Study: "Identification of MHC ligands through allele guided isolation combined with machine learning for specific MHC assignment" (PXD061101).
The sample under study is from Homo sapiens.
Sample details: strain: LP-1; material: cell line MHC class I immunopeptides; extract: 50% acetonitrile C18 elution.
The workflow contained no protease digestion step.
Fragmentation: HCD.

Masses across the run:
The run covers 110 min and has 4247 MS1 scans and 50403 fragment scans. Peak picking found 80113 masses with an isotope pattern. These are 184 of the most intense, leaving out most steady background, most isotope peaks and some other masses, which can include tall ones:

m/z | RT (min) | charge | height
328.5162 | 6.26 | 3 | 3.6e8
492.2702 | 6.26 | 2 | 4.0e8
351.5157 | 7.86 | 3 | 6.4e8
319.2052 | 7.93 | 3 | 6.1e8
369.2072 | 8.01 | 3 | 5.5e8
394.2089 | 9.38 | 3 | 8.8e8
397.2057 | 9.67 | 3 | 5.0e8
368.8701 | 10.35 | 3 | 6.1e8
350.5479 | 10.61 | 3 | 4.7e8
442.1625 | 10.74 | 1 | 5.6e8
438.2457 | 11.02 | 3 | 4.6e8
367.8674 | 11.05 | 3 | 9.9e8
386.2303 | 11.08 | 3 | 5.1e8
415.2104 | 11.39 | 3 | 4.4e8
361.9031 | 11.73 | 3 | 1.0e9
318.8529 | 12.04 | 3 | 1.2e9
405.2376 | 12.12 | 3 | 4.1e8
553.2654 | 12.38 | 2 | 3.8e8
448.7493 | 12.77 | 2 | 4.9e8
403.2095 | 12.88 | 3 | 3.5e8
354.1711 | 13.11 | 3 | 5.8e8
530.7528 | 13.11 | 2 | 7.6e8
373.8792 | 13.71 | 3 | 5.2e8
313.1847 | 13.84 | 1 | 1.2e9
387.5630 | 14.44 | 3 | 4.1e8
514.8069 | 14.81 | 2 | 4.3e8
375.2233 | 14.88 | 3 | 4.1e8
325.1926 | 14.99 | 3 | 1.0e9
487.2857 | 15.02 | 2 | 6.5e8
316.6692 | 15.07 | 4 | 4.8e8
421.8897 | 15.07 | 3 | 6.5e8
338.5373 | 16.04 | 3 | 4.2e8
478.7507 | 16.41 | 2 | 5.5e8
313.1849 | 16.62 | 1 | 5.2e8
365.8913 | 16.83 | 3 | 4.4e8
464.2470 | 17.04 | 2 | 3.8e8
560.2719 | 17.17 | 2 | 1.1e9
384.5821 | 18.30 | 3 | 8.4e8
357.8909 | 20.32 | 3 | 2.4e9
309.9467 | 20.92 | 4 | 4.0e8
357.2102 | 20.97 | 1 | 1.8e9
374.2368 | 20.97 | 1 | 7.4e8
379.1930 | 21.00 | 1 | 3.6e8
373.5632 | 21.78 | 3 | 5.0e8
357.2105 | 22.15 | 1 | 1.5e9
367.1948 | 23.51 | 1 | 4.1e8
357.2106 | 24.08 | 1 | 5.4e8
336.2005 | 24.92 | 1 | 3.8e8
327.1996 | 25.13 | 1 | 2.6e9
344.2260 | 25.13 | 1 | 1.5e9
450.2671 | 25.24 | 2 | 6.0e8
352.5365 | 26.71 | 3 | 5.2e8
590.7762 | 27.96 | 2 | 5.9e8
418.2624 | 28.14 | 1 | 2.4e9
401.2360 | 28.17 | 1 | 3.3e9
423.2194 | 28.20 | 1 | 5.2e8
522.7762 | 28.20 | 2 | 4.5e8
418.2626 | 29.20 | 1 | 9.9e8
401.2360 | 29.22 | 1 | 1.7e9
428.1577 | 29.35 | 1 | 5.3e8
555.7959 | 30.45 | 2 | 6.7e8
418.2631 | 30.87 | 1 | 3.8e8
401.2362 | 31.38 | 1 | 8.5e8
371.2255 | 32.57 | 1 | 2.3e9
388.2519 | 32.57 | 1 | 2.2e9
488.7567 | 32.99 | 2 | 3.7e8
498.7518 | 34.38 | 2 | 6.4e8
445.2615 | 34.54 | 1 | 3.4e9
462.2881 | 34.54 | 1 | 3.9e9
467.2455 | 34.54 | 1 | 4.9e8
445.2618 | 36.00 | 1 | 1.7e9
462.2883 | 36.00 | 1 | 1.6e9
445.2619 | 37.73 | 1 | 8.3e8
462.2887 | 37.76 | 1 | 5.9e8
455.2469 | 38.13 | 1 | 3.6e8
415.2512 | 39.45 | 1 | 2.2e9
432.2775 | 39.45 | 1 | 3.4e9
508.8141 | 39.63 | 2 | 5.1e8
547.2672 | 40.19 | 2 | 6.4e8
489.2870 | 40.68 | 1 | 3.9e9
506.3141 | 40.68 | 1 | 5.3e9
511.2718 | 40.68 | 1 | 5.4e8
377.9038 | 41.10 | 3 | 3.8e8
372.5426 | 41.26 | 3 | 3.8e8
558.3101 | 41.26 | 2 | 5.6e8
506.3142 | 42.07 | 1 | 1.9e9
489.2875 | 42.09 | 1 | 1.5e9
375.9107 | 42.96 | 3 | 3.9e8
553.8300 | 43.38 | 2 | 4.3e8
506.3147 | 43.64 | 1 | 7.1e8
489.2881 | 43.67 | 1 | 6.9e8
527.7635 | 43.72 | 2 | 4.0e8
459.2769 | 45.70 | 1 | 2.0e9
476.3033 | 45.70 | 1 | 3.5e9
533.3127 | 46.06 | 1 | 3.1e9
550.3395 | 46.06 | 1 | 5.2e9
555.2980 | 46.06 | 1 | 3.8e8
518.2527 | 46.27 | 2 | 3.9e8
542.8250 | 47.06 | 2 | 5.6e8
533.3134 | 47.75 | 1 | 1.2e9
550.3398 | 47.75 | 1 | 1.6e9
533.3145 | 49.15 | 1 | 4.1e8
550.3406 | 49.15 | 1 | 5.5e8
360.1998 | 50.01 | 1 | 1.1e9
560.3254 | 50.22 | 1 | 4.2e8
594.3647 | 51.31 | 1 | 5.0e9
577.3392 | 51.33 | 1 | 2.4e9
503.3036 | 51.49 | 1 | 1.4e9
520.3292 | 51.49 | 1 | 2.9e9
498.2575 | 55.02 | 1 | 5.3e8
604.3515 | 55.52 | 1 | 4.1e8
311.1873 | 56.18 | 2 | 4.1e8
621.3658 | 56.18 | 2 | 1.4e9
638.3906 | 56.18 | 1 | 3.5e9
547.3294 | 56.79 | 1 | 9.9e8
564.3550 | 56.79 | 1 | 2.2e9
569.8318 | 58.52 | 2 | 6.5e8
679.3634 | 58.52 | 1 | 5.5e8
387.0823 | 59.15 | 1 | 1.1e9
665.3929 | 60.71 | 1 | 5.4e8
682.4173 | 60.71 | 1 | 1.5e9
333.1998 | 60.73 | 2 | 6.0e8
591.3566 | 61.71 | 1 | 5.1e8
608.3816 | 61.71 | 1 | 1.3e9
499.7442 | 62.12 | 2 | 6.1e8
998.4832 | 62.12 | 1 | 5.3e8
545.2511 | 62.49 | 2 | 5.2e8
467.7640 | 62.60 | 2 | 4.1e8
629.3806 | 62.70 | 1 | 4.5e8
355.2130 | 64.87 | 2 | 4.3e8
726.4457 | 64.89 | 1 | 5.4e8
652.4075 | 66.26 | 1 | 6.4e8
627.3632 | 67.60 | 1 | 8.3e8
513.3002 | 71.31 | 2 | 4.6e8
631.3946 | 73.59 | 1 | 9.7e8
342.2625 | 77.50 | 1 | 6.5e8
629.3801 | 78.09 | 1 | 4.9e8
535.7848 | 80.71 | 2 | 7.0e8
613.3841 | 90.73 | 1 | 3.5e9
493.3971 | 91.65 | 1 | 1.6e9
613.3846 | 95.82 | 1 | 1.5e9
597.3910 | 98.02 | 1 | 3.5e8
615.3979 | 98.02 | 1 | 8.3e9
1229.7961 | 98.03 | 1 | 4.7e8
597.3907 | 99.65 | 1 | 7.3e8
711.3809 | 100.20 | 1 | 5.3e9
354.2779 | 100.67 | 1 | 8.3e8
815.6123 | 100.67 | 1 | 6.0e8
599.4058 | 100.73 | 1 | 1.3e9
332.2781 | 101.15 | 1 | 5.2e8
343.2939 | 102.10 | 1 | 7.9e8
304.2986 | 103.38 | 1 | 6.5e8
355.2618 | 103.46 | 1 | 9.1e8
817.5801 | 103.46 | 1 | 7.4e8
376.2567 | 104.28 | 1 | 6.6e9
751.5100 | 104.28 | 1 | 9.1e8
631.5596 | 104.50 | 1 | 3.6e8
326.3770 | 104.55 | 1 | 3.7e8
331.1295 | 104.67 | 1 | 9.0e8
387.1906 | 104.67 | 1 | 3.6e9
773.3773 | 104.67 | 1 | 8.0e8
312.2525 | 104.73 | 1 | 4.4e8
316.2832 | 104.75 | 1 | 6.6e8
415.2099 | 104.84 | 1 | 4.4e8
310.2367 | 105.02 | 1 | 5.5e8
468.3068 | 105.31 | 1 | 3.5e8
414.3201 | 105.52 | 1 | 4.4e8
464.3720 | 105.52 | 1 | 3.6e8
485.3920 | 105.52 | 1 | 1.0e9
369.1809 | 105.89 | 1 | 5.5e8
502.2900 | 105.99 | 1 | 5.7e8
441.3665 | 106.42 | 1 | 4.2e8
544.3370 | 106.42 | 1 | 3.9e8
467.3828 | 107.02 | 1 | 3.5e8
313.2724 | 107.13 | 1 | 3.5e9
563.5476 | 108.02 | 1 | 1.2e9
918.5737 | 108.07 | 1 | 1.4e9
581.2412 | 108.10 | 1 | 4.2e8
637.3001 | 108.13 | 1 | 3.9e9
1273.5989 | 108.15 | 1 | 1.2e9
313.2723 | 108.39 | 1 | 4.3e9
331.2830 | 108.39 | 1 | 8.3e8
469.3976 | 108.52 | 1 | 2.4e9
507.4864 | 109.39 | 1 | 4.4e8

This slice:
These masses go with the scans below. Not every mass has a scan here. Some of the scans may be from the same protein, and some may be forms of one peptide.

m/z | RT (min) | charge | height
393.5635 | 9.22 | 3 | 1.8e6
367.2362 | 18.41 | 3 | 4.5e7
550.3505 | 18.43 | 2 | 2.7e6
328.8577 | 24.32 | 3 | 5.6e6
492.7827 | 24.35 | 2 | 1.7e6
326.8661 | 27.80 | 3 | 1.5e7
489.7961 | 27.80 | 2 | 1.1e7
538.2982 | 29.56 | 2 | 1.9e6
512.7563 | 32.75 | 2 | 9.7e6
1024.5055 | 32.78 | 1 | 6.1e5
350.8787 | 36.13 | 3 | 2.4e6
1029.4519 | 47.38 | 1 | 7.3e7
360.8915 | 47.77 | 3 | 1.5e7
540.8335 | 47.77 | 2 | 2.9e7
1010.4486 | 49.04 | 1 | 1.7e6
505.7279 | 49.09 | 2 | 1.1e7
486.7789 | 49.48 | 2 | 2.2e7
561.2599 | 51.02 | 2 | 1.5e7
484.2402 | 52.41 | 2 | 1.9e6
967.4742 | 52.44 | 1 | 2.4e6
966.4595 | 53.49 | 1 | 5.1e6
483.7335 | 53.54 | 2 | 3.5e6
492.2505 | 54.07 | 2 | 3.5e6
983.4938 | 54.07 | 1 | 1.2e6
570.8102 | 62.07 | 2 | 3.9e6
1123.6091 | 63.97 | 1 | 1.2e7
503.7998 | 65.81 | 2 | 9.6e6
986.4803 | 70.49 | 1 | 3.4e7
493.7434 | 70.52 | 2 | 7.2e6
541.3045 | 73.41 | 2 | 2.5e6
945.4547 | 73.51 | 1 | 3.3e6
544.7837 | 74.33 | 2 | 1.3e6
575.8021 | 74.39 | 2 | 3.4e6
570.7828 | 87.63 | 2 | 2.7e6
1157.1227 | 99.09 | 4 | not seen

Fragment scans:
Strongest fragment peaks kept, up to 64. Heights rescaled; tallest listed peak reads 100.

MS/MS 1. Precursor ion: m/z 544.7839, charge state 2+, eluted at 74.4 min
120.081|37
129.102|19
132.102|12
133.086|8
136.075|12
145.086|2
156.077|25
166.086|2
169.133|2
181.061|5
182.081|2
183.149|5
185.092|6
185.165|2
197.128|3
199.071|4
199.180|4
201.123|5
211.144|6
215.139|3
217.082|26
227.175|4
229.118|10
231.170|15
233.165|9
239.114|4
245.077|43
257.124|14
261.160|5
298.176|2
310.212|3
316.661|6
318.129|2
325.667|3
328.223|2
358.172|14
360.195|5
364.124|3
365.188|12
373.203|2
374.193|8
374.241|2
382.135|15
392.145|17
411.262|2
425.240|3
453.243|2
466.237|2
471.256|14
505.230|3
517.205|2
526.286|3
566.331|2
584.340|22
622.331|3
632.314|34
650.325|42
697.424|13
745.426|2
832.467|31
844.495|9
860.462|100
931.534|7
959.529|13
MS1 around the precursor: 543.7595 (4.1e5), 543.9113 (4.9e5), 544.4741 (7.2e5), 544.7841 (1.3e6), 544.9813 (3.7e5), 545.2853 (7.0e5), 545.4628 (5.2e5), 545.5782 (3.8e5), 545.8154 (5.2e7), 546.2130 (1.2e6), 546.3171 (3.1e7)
Shortlist:
- DEFLLLTTH (99%)
Protein: Elongator complex protein 1 (ELP1, O95163)
Fragment annotation: imm. F at 120.081 | y1 at 156.077 | a2 at 217.082 | y2-18 at 239.114 | b2 at 245.077 | y2 at 257.124 | internal LLT-18 at 310.212 | internal LLT at 328.223 | y3 at 358.172 | internal FLL at 374.241 | b3 at 392.145 | y4-18 at 453.243 | y4 at 471.256 | b4 at 505.230 | y5-18 at 566.331 | y5 at 584.340 | y6 at 697.424 | y7 at 844.495

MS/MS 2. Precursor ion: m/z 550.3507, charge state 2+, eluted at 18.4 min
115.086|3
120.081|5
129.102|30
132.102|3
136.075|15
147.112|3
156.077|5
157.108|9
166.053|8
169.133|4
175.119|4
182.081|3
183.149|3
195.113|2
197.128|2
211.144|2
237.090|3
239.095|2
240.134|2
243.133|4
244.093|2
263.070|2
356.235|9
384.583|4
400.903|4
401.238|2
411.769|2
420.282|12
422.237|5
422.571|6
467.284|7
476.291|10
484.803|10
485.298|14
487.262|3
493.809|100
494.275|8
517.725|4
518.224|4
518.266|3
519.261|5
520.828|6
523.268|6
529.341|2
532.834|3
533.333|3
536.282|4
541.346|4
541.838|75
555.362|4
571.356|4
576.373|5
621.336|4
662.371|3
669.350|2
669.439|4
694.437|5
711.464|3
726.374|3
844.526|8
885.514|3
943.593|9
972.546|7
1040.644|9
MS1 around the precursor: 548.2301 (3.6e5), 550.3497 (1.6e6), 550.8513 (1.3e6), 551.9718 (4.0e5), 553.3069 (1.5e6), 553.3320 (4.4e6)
Shortlist:
- RVSLVRKEL (99%)
Protein: Regulation of nuclear pre-mRNA domain-containing protein 1A (RPRD1A, Q96P16)
Fragment annotation: y1 at 132.102 | y2-18 at 243.133 | b6(2+) at 356.235 | b7-17(2+) at 411.769 | b7(2+) at 420.282 | b8-17(2+) at 476.291 | b8(2+) at 484.803 | p-18(2+) at 541.346 | p-17(2+) at 541.838 | b5 at 555.362 | b6-17 at 694.437 | b6 at 711.464 | y7 at 844.526 | y8 at 943.593

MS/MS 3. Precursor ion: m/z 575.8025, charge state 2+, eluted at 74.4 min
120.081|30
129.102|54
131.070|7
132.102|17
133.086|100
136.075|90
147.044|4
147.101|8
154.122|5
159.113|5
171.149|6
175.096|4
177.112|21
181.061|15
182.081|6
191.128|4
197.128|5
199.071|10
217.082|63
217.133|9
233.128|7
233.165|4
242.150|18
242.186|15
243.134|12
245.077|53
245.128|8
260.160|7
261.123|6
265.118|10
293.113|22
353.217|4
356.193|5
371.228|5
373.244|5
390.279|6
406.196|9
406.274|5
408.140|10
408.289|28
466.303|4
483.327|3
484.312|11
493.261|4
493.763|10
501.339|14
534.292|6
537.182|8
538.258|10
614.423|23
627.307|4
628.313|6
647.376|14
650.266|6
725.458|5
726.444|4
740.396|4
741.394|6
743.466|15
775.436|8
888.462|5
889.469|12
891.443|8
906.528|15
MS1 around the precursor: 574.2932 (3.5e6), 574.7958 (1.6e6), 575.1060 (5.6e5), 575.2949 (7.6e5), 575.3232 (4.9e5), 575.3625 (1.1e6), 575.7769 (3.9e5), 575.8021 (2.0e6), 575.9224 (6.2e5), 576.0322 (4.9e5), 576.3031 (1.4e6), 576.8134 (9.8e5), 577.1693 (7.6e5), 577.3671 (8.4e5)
Shortlist:
- DEYELKIQL (99%)
Protein: Coiled-coil domain-containing protein 39 (CCDC39, Q9UFE4)
Fragment annotation: y1 at 132.102 | imm. Y at 136.075 | a2 at 217.082 | y2-18 at 242.150 | internal LK at 242.186 | y2-17 at 243.134 | b2 at 245.077 | y2 at 260.160 | internal EY-28 at 265.118 | internal EY at 293.113 | internal ELK-18 at 353.217 | internal ELK at 371.228 | y3 at 373.244 | internal YEL at 406.196 | b3 at 408.140 | y4-18 at 483.327 | y4-17 at 484.312 | y4 at 501.339 | internal YELK at 534.292 | b4 at 537.182 | y5 at 614.423 | b5 at 650.266 | y6-18 at 725.458 | y6-17 at 726.444 | y6 at 743.466 | b7 at 891.443 | y7 at 906.528

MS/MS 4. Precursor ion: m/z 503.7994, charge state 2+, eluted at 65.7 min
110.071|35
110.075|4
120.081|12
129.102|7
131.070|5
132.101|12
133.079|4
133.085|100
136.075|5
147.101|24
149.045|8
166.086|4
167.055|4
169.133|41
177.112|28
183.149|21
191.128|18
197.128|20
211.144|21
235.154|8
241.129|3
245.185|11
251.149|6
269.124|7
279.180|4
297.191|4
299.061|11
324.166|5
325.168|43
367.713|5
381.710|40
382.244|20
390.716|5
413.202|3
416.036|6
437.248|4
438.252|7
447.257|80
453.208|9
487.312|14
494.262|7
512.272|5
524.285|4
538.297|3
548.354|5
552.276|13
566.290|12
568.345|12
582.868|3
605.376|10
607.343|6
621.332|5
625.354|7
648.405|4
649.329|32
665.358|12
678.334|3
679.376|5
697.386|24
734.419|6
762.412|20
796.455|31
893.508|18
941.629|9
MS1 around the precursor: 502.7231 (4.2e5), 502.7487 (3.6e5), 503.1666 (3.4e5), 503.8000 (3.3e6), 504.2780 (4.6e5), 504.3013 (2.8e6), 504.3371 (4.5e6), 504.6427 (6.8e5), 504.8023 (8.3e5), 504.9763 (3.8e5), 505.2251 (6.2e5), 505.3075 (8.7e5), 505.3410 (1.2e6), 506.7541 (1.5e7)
Shortlist:
- LPVESVHIL (99%)
Protein: Mitotic checkpoint serine/threonine-protein kinase BUB1 (BUB1, O43683)
Fragment annotation: imm. H at 110.071 | y1 at 132.101 | a2 at 183.149 | b2 at 211.144 | y2 at 245.185 | internal SVH at 324.166 | b7(2+) at 381.710 | y3 at 382.244 | internal PVES at 413.202 | internal SVHI at 437.248 | b8(2+) at 438.252 | y8(2+) at 447.257 | internal ESVH at 453.208 | internal PVESV at 512.272 | y5 at 568.345 | b6-18 at 607.343 | b6 at 625.354 | internal PVESVH at 649.329 | y6-18 at 679.376 | y6 at 697.386 | a7 at 734.419 | b7 at 762.412 | y7 at 796.455 | y8 at 893.508

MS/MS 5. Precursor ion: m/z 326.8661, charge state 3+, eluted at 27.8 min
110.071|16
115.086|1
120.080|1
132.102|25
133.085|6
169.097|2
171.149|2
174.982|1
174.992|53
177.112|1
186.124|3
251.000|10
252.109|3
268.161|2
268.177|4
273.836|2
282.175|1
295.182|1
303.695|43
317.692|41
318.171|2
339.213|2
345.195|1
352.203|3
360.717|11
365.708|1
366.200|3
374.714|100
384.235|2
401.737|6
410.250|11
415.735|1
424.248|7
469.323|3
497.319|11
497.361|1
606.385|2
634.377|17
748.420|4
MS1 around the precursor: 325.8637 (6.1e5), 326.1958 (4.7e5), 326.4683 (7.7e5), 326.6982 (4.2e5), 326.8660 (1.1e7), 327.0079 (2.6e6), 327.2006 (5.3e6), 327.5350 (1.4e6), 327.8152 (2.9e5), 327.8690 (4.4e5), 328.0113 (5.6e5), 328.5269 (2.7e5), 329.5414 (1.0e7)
Shortlist:
- IRNLHNVL (99%)
Protein: Centromere protein F (CENPF, P49454)
Fragment annotation: imm. H at 110.071 | y1 at 132.102 | internal HN at 252.109 | b5(2+) at 317.692 | b6-18(2+) at 365.708 | b6-17(2+) at 366.200 | b6(2+) at 374.714 | b3 at 384.235 | b7-17(2+) at 415.735 | b7(2+) at 424.248 | a4 at 469.323 | b4 at 497.319 | a5 at 606.385 | b5 at 634.377 | b6 at 748.420

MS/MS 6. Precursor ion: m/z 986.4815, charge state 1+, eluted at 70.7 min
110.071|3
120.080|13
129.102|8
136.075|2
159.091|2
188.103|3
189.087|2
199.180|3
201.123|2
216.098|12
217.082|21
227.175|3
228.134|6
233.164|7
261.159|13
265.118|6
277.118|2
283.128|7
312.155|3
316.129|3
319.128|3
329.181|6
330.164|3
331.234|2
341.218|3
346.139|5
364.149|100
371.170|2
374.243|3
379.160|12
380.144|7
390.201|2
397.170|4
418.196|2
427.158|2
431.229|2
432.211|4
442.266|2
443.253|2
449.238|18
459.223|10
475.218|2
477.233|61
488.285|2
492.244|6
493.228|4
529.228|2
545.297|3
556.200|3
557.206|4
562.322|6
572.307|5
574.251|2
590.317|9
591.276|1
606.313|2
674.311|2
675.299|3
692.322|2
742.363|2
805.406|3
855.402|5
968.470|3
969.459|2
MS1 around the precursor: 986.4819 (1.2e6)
Shortlist:
- SEFLINTY (99%)
Protein: Speriolin-like protein (SPATC1L, Q9H0A9)
Fragment annotation: imm. F at 120.080 | imm. Y at 136.075 | internal NT-28 at 188.103 | a2 at 189.087 | internal LI-28 at 199.180 | internal NT at 216.098 | b2 at 217.082 | internal LI at 227.175 | internal IN at 228.134 | internal FL-28 at 233.164 | internal FL at 261.159 | y2-18 at 265.118 | internal EF at 277.118 | y2 at 283.128 | internal INT at 329.181 | internal LIN at 341.218 | b3 at 364.149 | internal FLI at 374.243 | y3-18 at 379.160 | internal EFL at 390.201 | y3 at 397.170 | internal LINT at 442.266 | a4 at 449.238 | b4-18 at 459.223 | b4 at 477.233 | internal FLIN at 488.285 | y4-18 at 492.244 | y4-17 at 493.228 | a5 at 562.322 | b5-18 at 572.307 | b5 at 590.317 | y5-17 at 606.313 | b7 at 805.406 | p-18 at 968.470 | p-17 at 969.459

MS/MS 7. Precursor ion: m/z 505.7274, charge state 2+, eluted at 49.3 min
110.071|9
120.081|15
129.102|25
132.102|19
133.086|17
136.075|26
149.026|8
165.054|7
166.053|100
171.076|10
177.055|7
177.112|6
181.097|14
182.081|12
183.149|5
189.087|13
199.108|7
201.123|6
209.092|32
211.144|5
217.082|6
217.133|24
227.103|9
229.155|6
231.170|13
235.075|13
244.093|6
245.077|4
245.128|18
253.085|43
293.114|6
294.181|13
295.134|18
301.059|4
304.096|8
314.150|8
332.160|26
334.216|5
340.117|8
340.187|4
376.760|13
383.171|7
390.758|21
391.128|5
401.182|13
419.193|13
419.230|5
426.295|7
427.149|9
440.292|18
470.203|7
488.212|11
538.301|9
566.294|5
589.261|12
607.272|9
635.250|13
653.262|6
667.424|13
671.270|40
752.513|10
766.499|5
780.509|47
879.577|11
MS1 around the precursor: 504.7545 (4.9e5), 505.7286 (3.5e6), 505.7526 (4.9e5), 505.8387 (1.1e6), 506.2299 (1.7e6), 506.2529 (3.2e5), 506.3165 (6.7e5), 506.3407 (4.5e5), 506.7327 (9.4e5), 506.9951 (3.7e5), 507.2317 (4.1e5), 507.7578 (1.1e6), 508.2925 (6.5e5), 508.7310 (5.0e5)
Shortlist:
- EPIPFSSSM[Oxidation] (99%)
Protein: OCIA domain-containing protein 1 (OCIAD1, Q9NX40)
Fragment annotation: imm. F at 120.081 | y1 at 166.053 | y2-64 at 189.087 | a2 at 199.108 | b2-18 at 209.092 | b2 at 227.103 | y2-18 at 235.075 | y2 at 253.085 | internal PFS-18 at 314.150 | internal PFS at 332.160 | y3 at 340.117 | b3 at 340.187 | internal PFSS at 419.193 | b4-18 at 419.230 | y4 at 427.149 | b5-18 at 566.294 | y6-64 at 607.272 | y6-18 at 653.262 | y6 at 671.270

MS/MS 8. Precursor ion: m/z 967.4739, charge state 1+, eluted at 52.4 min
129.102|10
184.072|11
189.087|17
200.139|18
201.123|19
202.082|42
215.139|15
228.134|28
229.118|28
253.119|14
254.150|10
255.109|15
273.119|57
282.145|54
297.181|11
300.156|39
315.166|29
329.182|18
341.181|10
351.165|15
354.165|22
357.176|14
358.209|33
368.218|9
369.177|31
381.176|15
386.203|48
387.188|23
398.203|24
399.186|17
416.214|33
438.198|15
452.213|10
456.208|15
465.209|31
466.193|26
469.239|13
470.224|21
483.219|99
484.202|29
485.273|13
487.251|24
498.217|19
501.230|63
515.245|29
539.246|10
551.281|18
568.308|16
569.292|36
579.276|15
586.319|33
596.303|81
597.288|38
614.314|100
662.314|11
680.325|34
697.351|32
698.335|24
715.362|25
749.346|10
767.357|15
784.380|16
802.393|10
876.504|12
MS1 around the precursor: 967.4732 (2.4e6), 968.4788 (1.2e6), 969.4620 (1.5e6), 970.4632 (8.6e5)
Shortlist:
- EVASNITSF (99%)
Protein: Elongator complex protein 1 (ELP1, O95163)
Fragment annotation: internal SN-18 at 184.072 | internal TS at 189.087 | internal NI-28 at 200.139 | a2 at 201.123 | internal SN at 202.082 | internal IT at 215.139 | internal NI at 228.134 | b2 at 229.118 | y2 at 253.119 | internal ASN-18 at 255.109 | internal ASN at 273.119 | b3 at 300.156 | internal SNI at 315.166 | internal NIT at 329.182 | y3 at 354.165 | b4-18 at 369.177 | internal ASNI at 386.203 | b4 at 387.188 | internal SNIT at 416.214 | b5-18 at 483.219 | b5-17 at 484.202 | b5 at 501.230 | a6 at 586.319 | b6-18 at 596.303 | b6-17 at 597.288 | b6 at 614.314 | b7-18 at 697.351 | b7-17 at 698.335 | b7 at 715.362 | b8-18 at 784.380 | b8 at 802.393

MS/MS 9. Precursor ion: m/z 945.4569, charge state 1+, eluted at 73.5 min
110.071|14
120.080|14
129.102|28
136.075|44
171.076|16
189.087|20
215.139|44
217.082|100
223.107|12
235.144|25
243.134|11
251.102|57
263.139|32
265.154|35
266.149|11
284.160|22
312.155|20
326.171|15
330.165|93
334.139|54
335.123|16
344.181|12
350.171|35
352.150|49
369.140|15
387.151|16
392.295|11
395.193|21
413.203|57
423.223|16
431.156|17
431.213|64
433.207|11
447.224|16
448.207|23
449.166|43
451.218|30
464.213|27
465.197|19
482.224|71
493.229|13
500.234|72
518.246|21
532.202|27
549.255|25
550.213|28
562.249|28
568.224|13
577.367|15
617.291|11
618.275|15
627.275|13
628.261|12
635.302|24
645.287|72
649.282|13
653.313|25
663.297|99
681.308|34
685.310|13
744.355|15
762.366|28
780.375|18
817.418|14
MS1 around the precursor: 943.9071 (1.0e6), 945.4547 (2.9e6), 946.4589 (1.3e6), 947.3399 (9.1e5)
Shortlist:
- SELTSYVF (95%)
Protein: Solute carrier family 35 member F5 (SLC35F5, Q8WV83)
Fragment annotation: imm. F at 120.080 | imm. Y at 136.075 | a2 at 189.087 | b2 at 217.082 | y2 at 265.154 | internal ELT-18 at 326.171 | b3 at 330.165 | internal TSY-18 at 334.139 | internal ELT at 344.181 | internal SYV at 350.171 | internal TSY at 352.150 | b4-18 at 413.203 | b4 at 431.213 | internal TSYV at 451.218 | b5-18 at 500.234 | b5 at 518.246 | a6 at 653.313 | b6-18 at 663.297 | b6 at 681.308 | b7-18 at 762.366 | b7 at 780.375

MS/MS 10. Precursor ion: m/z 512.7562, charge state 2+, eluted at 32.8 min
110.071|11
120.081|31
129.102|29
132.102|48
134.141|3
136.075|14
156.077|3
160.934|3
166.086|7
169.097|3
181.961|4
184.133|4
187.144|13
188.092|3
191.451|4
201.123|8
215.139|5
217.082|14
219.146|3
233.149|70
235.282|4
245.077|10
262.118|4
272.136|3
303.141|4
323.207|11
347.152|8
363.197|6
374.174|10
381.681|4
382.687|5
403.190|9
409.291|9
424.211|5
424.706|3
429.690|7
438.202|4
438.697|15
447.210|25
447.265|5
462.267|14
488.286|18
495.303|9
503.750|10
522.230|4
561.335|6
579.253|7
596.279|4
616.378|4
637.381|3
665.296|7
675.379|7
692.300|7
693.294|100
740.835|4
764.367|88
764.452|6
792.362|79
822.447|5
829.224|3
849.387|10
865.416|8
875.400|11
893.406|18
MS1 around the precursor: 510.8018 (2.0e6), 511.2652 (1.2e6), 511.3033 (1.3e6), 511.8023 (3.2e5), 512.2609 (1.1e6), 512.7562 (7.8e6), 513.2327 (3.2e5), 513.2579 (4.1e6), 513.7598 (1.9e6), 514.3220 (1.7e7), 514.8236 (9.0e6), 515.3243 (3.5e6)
Shortlist:
- DRYSGNVTI (99%)
Protein: Ubiquitin carboxyl-terminal hydrolase 45 (USP45, Q70EL2)
Fragment annotation: y1 at 132.102 | imm. Y at 136.075 | internal VT at 201.123 | y2-18 at 215.139 | y2 at 233.149 | b2 at 272.136 | b6(2+) at 347.152 | b8-18(2+) at 438.202 | b8-17(2+) at 438.697 | b8(2+) at 447.210 | p-18(2+) at 503.750 | b4 at 522.230 | b5 at 579.253 | a6 at 665.296 | b6 at 693.294 | a7 at 764.367 | b7 at 792.362 | a8 at 865.416 | b8-18 at 875.400 | b8 at 893.406

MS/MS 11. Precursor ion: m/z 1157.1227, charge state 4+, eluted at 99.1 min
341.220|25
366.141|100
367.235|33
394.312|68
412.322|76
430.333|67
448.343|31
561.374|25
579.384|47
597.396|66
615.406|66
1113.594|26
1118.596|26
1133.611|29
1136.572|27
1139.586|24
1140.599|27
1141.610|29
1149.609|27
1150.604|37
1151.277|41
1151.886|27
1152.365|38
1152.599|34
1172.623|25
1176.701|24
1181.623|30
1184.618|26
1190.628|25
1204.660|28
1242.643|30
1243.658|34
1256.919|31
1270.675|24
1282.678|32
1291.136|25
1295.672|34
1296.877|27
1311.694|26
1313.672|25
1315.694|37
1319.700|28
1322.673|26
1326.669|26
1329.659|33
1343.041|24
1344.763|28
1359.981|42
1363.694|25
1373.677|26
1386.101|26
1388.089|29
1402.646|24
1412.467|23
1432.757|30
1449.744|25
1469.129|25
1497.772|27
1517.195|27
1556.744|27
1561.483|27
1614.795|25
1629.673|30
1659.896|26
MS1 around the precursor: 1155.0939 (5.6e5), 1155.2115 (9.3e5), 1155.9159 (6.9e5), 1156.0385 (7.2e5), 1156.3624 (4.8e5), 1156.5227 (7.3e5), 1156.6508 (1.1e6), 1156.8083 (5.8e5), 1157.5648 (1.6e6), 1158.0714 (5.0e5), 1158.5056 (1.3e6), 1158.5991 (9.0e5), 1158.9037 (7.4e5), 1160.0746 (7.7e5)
Shortlist: unassigned

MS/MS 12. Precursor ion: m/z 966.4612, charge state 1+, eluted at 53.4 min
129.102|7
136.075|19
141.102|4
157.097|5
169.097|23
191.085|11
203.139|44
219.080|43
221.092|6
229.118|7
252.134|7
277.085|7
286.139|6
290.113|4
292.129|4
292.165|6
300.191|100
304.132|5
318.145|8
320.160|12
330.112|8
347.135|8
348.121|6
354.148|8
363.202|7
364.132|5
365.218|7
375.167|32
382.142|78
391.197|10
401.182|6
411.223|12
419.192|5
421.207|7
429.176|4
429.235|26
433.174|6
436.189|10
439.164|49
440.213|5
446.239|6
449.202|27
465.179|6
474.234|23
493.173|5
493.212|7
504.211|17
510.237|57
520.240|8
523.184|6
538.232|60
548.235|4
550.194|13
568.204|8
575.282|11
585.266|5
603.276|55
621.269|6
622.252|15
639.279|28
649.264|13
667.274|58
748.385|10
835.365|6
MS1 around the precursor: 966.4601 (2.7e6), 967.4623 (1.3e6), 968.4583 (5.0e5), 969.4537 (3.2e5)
Shortlist:
- M[Oxidation]AYGVEPAL (99%)
Protein: Bromodomain adjacent to zinc finger domain protein 2A (BAZ2A, Q9UIF9)
Fragment annotation: internal GV-28 at 129.102 | imm. Y at 136.075 | internal PA-28 at 141.102 | internal GV at 157.097 | internal PA at 169.097 | a2 at 191.085 | y2 at 203.139 | b2 at 219.080 | internal YG at 221.092 | internal VE at 229.118 | internal GVE at 286.139 | internal AYG at 292.129 | y3 at 300.191 | b3-64 at 318.145 | internal YGV at 320.160 | a3 at 354.148 | b4-64 at 375.167 | b3 at 382.142 | internal AYGV at 391.197 | y4-18 at 411.223 | y4 at 429.235 | b4 at 439.164 | internal YGVE at 449.202 | b5-64 at 474.234 | a5 at 510.237 | b5 at 538.232 | b6-64 at 603.276 | a6 at 639.279 | b6-18 at 649.264 | b6 at 667.274 | y7 at 748.385 | b8 at 835.365

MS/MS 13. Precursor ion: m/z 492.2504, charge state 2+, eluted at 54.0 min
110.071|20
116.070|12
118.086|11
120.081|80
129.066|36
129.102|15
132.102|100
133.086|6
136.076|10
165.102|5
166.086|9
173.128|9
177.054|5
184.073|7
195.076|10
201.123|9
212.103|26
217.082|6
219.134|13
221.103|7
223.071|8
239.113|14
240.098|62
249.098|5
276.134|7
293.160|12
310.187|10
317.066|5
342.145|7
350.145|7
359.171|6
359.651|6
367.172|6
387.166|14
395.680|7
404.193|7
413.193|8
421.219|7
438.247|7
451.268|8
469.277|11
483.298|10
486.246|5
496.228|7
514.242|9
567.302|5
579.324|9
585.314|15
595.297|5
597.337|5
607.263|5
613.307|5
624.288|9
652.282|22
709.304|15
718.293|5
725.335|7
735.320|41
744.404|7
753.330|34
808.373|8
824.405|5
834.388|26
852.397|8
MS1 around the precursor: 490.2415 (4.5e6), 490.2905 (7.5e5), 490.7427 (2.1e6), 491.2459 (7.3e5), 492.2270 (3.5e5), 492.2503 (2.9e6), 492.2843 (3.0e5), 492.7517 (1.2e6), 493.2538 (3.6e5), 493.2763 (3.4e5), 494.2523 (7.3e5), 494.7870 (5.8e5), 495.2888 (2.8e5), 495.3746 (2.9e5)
Shortlist:
- [Gln->pyro-Glu]-QQFQHTVL (99%)
Protein: Dolichyl pyrophosphate Glc1Man9GlcNAc2 alpha-1,3-glucosyltransferase (ALG8, Q9BVK2)
Fragment annotation: imm. H at 110.071 | imm. F at 120.081 | y1 at 132.102 | internal TV-28 at 173.128 | internal TV at 201.123 | a2 at 212.103 | internal HT-18 at 221.103 | b2-17 at 223.071 | internal HT at 239.113 | b2 at 240.098 | internal QF at 276.134 | a3 at 359.171 | internal QHT at 367.172 | b3 at 387.166 | internal QFQ at 404.193 | internal FQH at 413.193 | y4-18 at 451.268 | y4 at 469.277 | internal FQHT at 514.242 | y5-18 at 579.324 | y5 at 597.337 | a5 at 624.288 | b5 at 652.282 | a6 at 725.335 | b6-18 at 735.320 | y6 at 744.404 | b6 at 753.330 | a7 at 824.405 | b7-18 at 834.388 | b7 at 852.397

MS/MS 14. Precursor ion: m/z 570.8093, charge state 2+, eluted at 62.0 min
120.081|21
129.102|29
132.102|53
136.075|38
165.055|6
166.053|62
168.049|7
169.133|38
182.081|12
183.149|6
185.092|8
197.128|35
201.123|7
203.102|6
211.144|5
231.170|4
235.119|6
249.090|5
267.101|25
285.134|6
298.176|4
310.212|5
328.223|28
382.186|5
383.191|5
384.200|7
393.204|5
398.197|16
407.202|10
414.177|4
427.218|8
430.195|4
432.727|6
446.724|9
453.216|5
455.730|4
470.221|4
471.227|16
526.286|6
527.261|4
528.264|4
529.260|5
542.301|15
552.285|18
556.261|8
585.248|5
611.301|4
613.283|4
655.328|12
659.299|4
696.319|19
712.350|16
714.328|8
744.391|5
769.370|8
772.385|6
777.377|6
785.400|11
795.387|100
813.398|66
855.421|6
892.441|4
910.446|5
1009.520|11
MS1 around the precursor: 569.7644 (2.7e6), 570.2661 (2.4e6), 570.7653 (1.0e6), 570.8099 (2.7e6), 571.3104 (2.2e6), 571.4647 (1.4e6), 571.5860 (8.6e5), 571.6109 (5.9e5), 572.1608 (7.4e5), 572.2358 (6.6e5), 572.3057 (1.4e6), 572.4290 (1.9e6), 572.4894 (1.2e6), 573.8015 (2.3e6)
Shortlist:
- VPISEEGTPVL (98%)
Protein: Microtubule-actin cross-linking factor 1, isoforms 6/7 (MACF1, O94854)
Fragment annotation: y1 at 132.102 | a2 at 169.133 | internal PI-28 at 183.149 | b2 at 197.128 | internal IS at 201.123 | internal PI at 211.144 | y2 at 231.170 | internal PIS at 298.176 | b3 at 310.212 | y3 at 328.223 | internal PISE at 427.218 | b5 at 526.286 | internal PISEE at 556.261 | internal PISEEG at 613.283 | b6 at 655.328 | b7 at 712.350 | a8 at 785.400 | b8-18 at 795.387 | b8 at 813.398 | b9-18 at 892.441 | b9 at 910.446 | b10 at 1009.520

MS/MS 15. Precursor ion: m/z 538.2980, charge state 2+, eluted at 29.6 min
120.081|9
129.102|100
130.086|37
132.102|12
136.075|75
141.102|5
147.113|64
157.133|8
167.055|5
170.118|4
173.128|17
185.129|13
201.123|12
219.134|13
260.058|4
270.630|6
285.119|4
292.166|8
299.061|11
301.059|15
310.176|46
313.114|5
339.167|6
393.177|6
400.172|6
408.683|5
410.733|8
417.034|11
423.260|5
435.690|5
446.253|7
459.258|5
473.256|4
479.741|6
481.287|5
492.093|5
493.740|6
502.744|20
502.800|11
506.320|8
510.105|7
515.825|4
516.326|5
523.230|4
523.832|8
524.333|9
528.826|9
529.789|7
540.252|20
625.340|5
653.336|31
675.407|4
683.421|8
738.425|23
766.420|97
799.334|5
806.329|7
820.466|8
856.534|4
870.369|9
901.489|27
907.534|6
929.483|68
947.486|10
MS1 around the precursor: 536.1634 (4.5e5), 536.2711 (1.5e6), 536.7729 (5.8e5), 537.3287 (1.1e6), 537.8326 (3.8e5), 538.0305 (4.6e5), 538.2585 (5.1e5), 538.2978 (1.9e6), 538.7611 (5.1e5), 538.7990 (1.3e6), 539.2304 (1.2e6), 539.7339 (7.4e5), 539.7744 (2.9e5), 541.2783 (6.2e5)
Shortlist:
- [Gln->pyro-Glu]-QSNARLLYK (99%)
Protein: Aryl hydrocarbon receptor (AHR, P35869)
Fragment annotation: y1-18 at 129.102 | y1-17 at 130.086 | imm. Y at 136.075 | y1 at 147.113 | b5(2+) at 270.630 | a3 at 285.119 | y2-18 at 292.166 | y2 at 310.176 | b3 at 313.114 | y3 at 423.260 | b5-17 at 523.230 | p-17(2+) at 529.789 | b5 at 540.252 | a6 at 625.340 | b6 at 653.336 | a7 at 738.425 | b7 at 766.420 | a8 at 901.489 | b8 at 929.483

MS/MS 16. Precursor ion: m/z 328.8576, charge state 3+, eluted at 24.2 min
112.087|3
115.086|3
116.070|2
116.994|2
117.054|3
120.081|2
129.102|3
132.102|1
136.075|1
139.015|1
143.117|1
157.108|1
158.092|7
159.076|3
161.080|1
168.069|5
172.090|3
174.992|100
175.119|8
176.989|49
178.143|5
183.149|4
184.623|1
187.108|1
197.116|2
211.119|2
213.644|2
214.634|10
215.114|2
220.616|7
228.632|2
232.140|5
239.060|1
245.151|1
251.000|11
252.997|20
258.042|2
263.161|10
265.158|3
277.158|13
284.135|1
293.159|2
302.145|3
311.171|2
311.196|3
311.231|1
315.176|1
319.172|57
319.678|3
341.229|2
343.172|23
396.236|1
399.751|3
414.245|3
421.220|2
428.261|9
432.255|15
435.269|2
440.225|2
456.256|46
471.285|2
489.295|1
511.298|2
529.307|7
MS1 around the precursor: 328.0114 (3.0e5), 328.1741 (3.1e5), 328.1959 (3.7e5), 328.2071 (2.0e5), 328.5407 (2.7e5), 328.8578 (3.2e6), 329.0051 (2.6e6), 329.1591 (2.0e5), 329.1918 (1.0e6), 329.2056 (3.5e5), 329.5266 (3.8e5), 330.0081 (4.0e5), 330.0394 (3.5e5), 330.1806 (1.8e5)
Shortlist:
- DARIPLSGR (99%)
Protein: Mitochondrial ribosome-associated GTPase 1 (MTG1, Q9BT17)
Fragment annotation: imm. R-17 at 112.087 | y1-18 at 157.108 | y1-17 at 158.092 | a2 at 159.076 | b3(2+) at 172.090 | y1 at 175.119 | y2-17 at 215.114 | b4(2+) at 228.632 | y2 at 232.140 | y5(2+) at 265.158 | b5(2+) at 277.158 | y3-17 at 302.145 | a3 at 315.176 | y3 at 319.172 | internal ARI at 341.229 | b3 at 343.172 | y7(2+) at 399.751 | y4-18 at 414.245 | a4 at 428.261 | y4 at 432.255 | y8(2+) at 435.269 | b4 at 456.256 | y5-18 at 511.298 | y5 at 529.307

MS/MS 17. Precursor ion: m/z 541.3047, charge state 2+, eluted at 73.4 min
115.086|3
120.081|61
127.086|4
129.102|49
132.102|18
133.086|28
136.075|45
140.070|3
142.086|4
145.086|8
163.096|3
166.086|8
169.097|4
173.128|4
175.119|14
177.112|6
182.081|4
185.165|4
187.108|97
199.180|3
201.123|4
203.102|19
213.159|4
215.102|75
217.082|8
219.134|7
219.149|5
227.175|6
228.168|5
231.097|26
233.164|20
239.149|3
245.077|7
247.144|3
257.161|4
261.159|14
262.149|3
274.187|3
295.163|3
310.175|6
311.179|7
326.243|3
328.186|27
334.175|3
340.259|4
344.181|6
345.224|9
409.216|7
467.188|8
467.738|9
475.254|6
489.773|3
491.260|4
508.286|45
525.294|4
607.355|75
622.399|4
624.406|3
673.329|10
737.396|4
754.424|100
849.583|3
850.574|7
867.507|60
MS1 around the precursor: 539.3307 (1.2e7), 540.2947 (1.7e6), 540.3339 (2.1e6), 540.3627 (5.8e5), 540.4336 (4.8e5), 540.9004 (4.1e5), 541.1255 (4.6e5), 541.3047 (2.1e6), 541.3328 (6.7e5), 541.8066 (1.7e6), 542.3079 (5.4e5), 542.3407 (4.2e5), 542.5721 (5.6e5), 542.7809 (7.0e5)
Shortlist:
- DVLFVYAVR (99%)
Protein: Dolichyl pyrophosphate Glc1Man9GlcNAc2 alpha-1,3-glucosyltransferase (ALG8, Q9BVK2)
Fragment annotation: imm. F at 120.081 | imm. Y at 136.075 | y1 at 175.119 | internal VL-28 at 185.165 | a2 at 187.108 | internal VL at 213.159 | b2 at 215.102 | internal FV-28 at 219.149 | internal LF-28 at 233.164 | internal FV at 247.144 | y2-17 at 257.161 | internal LF at 261.159 | y2 at 274.187 | b3-18 at 310.175 | b3 at 328.186 | internal VYA at 334.175 | y3 at 345.224 | b4 at 475.254 | y4-17 at 491.260 | y4 at 508.286 | y5 at 607.355 | y6 at 754.424 | y7 at 867.507

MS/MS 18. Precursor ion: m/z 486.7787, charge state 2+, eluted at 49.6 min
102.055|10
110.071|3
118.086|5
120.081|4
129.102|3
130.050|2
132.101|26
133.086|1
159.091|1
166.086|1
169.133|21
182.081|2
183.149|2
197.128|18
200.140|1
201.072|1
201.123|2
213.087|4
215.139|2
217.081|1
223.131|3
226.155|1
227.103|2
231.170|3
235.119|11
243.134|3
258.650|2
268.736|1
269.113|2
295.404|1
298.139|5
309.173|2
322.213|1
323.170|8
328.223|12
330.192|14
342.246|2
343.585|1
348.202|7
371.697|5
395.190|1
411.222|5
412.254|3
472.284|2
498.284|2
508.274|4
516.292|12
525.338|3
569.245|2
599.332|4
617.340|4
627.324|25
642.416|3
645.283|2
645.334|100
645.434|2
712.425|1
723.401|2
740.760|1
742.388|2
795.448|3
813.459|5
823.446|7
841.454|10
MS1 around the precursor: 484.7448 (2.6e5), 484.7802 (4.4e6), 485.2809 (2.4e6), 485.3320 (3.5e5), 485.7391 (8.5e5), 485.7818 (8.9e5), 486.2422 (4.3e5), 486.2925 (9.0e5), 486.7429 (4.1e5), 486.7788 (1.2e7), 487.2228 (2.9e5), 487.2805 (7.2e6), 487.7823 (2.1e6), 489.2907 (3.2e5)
Shortlist: not identified

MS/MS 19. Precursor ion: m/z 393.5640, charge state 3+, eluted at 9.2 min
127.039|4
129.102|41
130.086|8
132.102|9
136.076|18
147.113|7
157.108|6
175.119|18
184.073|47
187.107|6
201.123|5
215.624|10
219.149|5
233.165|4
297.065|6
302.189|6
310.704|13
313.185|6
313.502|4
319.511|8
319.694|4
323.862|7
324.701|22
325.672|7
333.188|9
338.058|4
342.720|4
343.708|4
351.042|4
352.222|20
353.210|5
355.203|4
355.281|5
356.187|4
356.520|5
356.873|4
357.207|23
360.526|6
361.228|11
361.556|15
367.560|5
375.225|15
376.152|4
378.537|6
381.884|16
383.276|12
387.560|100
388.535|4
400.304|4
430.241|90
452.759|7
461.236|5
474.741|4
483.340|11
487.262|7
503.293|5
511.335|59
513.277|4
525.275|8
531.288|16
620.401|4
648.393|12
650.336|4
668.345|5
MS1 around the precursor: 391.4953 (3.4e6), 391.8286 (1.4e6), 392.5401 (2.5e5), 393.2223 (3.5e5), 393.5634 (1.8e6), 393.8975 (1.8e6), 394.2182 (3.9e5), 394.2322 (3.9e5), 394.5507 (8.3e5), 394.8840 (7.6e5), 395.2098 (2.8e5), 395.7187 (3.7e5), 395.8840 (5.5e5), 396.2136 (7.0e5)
Shortlist:
- RLLQHTPSAR (99%)
Protein: Uncharacterized protein LINC03040 (LINC03040, Q8N319)
Fragment annotation: y1-18 at 157.108 | y1 at 175.119 | y4(2+) at 215.624 | b5(2+) at 324.701 | y6-18(2+) at 325.672 | y3 at 333.188 | a3 at 355.281 | b6(2+) at 375.225 | b3 at 383.276 | p-18(3+) at 387.560 | y4 at 430.241 | a4 at 483.340 | b4 at 511.335 | y5-18 at 513.277 | y5 at 531.288 | a5 at 620.401 | b5 at 648.393 | y6-18 at 650.336 | y6 at 668.345

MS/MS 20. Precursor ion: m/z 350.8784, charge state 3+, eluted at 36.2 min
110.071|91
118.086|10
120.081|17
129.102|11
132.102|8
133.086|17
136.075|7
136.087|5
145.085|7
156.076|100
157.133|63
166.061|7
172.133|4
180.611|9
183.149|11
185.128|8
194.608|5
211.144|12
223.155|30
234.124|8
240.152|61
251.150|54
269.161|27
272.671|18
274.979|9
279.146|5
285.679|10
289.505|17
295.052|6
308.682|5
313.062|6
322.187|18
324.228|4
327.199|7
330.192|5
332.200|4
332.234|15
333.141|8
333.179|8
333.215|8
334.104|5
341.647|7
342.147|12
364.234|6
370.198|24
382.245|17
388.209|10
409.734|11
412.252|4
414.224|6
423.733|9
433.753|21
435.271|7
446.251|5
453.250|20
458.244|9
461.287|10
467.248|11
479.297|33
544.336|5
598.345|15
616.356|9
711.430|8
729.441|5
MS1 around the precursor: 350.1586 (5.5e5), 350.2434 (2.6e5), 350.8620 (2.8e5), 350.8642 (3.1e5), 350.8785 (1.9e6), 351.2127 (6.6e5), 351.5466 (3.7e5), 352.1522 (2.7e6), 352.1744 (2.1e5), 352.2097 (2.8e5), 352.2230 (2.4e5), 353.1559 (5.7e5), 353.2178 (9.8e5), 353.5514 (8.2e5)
Shortlist:
- ALHLHPLLH (99%)
Protein: G patch domain-containing protein 8 (GPATCH8, Q9UKJ3)
Fragment annotation: imm. H at 110.071 | y1 at 156.076 | a2 at 157.133 | internal PL-28 at 183.149 | b2 at 185.128 | internal PL at 211.144 | y4(2+) at 240.152 | y2-18 at 251.150 | y2 at 269.161 | y7(3+) at 289.505 | y5(2+) at 308.682 | b3 at 322.187 | internal PLL at 324.228 | y8(3+) at 327.199 | y3-18 at 364.234 | y3 at 382.245 | internal HLH at 388.209 | y7(2+) at 433.753 | b4 at 435.271 | y4-18 at 461.287 | y4 at 479.297 | y5 at 616.356 | y6 at 729.441

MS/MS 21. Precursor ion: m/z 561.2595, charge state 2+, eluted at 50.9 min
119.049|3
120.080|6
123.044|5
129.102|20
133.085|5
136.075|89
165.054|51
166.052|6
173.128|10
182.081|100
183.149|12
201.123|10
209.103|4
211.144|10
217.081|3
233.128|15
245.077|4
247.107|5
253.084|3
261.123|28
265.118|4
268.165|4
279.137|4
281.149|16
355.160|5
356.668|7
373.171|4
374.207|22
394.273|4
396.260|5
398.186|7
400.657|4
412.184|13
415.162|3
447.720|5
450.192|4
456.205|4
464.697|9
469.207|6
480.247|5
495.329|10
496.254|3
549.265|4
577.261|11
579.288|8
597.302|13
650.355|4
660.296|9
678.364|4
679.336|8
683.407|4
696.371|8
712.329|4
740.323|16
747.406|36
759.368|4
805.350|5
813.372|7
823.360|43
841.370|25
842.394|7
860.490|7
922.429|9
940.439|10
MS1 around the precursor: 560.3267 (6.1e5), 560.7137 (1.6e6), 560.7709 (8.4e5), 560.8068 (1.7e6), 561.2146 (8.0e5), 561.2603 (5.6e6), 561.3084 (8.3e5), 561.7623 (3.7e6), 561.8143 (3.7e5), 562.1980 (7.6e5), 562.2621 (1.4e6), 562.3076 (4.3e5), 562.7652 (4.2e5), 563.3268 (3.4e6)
Shortlist:
- DEKGFYTVY (99%)
Protein: DnaJ homolog subfamily C member 21 (DNAJC21, Q5F1R6)
Fragment annotation: imm. F at 120.080 | imm. Y at 136.075 | internal TV-28 at 173.128 | y1 at 182.081 | internal TV at 201.123 | a2 at 217.081 | b2 at 245.077 | internal YT-18 at 247.107 | internal YT at 265.118 | y2 at 281.149 | b3-18 at 355.160 | b3 at 373.171 | b4-18 at 412.184 | internal GFYT at 469.207 | internal KGFY at 496.254 | a5 at 549.265 | b5 at 577.261 | a6 at 712.329 | b6 at 740.323 | a7 at 813.372 | b7-18 at 823.360 | b7 at 841.370 | b8-18 at 922.429 | b8 at 940.439
Apparently also in the isolation window: YPLPAVKVSM[Oxidation]/2 at m/z 560.81, with y1 at 166.052 | y2 at 253.084 | b2 at 261.123 | b3 at 374.207 | y4 at 480.247 | y6 at 650.355 | y7 at 747.406 | y8 at 860.490

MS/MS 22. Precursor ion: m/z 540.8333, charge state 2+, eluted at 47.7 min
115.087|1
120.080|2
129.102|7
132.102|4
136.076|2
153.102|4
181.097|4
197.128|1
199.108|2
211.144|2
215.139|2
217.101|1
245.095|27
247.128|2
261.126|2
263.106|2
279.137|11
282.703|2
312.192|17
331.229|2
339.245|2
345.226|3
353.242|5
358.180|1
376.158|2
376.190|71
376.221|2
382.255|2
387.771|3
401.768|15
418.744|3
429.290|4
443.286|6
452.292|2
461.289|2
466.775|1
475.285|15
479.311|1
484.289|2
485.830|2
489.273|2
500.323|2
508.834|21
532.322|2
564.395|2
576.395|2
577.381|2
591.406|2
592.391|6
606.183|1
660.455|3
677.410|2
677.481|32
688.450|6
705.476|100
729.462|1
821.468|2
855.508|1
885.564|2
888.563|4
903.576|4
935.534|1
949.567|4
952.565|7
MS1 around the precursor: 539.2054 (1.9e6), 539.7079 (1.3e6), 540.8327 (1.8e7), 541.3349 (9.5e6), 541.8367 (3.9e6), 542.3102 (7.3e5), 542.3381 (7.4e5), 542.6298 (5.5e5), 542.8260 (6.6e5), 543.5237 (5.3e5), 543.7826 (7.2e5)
Shortlist:
- KPRPIIPM[Oxidation]L (99%)
Protein: Lysine-specific demethylase 4B (KDM4B, O94953)
Fragment annotation: y1 at 132.102 | internal PI at 211.144 | y2-64 at 215.139 | internal PM[Oxidation]-28 at 217.101 | internal PM[Oxidation] at 245.095 | y2-18 at 261.126 | y2 at 279.137 | y3-64 at 312.192 | b6(2+) at 353.242 | y3-18 at 358.180 | y3 at 376.190 | b3 at 382.255 | b7(2+) at 401.768 | b8-17(2+) at 466.775 | b8(2+) at 475.285 | b4 at 479.311 | y4 at 489.273 | p-64(2+) at 508.834 | p-17(2+) at 532.322 | a5 at 564.395 | internal PRPII at 577.381 | b5 at 592.391 | a6 at 677.481 | b6-17 at 688.450 | b6 at 705.476 | y7 at 855.508 | b8-64 at 885.564 | y8-64 at 888.563 | y8-17 at 935.534 | b8 at 949.567 | y8 at 952.565

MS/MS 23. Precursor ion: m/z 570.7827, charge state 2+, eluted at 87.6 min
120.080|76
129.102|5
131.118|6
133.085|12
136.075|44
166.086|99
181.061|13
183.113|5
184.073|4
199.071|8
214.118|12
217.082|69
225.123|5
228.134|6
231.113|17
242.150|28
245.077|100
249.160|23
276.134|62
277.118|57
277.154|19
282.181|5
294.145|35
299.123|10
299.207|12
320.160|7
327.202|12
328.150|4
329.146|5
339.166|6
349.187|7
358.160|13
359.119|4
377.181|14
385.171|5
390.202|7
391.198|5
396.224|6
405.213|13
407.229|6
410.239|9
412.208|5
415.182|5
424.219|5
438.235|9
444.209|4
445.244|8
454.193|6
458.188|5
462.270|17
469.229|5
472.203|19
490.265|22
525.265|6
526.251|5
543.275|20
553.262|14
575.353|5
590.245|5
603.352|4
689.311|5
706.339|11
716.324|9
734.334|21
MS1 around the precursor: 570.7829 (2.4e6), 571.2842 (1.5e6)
Shortlist:
- DELGGVYLQF (99%)
Protein: Dolichyl-diphosphooligosaccharide--protein glycosyltransferase subunit 2 (RPN2, P04844)
Fragment annotation: imm. F at 120.080 | imm. Y at 136.075 | y1 at 166.086 | internal GGV at 214.118 | a2 at 217.082 | internal LGG at 228.134 | internal LQ at 242.150 | b2 at 245.077 | internal YL-28 at 249.160 | y2-18 at 276.134 | y2-17 at 277.118 | internal YL at 277.154 | y2 at 294.145 | internal GVY at 320.160 | internal LGGV at 327.202 | b3 at 358.160 | internal GGVY at 377.181 | y3-17 at 390.202 | internal YLQ at 405.213 | y3 at 407.229 | b4 at 415.182 | a5 at 444.209 | b5-18 at 454.193 | b5 at 472.203 | b6-18 at 553.262 | a7 at 706.339 | b7-18 at 716.324 | b7 at 734.334

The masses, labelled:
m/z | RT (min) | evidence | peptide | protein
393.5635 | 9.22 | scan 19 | RLLQHTPSAR | LINC03040
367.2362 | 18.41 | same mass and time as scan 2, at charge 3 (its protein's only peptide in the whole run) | RVSLVRKEL | RPRD1A (rests on one peptide)
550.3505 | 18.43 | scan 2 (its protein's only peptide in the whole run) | RVSLVRKEL | RPRD1A (rests on one peptide)
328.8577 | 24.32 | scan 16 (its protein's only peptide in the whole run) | DARIPLSGR | MTG1 (rests on one peptide)
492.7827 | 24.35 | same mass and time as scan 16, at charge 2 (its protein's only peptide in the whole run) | DARIPLSGR | MTG1 (rests on one peptide)
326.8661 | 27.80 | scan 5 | IRNLHNVL | CENPF
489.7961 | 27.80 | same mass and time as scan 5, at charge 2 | IRNLHNVL | CENPF
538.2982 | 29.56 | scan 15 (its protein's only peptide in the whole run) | [Gln->pyro-Glu]-QSNARLLYK | AHR (rests on one peptide)
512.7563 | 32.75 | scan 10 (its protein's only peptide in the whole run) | DRYSGNVTI | USP45 (rests on one peptide)
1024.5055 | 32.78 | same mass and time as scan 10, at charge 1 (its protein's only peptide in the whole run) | DRYSGNVTI | USP45 (rests on one peptide)
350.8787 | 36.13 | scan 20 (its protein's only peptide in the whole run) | ALHLHPLLH | GPATCH8 (rests on one peptide)
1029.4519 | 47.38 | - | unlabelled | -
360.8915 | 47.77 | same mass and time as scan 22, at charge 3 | KPRPIIPM[Oxidation]L | KDM4B
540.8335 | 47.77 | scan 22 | KPRPIIPM[Oxidation]L | KDM4B
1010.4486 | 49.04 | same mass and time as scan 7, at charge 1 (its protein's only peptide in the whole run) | EPIPFSSSM[Oxidation] | OCIAD1 (rests on one peptide)
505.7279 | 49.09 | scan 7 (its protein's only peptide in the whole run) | EPIPFSSSM[Oxidation] | OCIAD1 (rests on one peptide)
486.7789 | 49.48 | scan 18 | unlabelled | -
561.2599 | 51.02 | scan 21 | DEKGFYTVY | DNAJC21
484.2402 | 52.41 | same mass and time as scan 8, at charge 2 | EVASNITSF | ELP1
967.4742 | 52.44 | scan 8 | EVASNITSF | ELP1
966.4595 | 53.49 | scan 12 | M[Oxidation]AYGVEPAL | BAZ2A
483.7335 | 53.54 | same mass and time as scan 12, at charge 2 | M[Oxidation]AYGVEPAL | BAZ2A
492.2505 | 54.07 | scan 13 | [Gln->pyro-Glu]-QQFQHTVL | ALG8
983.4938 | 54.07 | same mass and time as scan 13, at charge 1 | [Gln->pyro-Glu]-QQFQHTVL | ALG8
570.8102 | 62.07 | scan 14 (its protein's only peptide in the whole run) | VPISEEGTPVL | MACF1 (rests on one peptide)
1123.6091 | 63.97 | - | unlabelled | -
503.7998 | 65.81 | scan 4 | LPVESVHIL | BUB1
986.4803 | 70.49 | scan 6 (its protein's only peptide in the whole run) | SEFLINTY | SPATC1L (rests on one peptide)
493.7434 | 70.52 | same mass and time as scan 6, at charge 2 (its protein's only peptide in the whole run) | SEFLINTY | SPATC1L (rests on one peptide)
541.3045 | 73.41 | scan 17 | DVLFVYAVR | ALG8
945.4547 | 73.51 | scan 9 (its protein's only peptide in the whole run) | SELTSYVF | SLC35F5 (rests on one peptide)
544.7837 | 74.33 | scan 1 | DEFLLLTTH | ELP1
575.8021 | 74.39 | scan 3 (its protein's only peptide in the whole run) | DEYELKIQL | CCDC39 (rests on one peptide)
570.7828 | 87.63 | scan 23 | DELGGVYLQF | RPN2
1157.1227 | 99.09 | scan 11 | unlabelled | -

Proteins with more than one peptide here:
- Scans 1 and 8: 2 peptides of Elongator complex protein 1 (ELP1, O95163). These scans cover residues 636-644 and 648-656 of its 1332 residues.
- Scans 13 and 17: 2 peptides of Dolichyl pyrophosphate Glc1Man9GlcNAc2 alpha-1,3-glucosyltransferase (ALG8, Q9BVK2). These scans cover residues 114-122 and 322-329 of its 526 residues.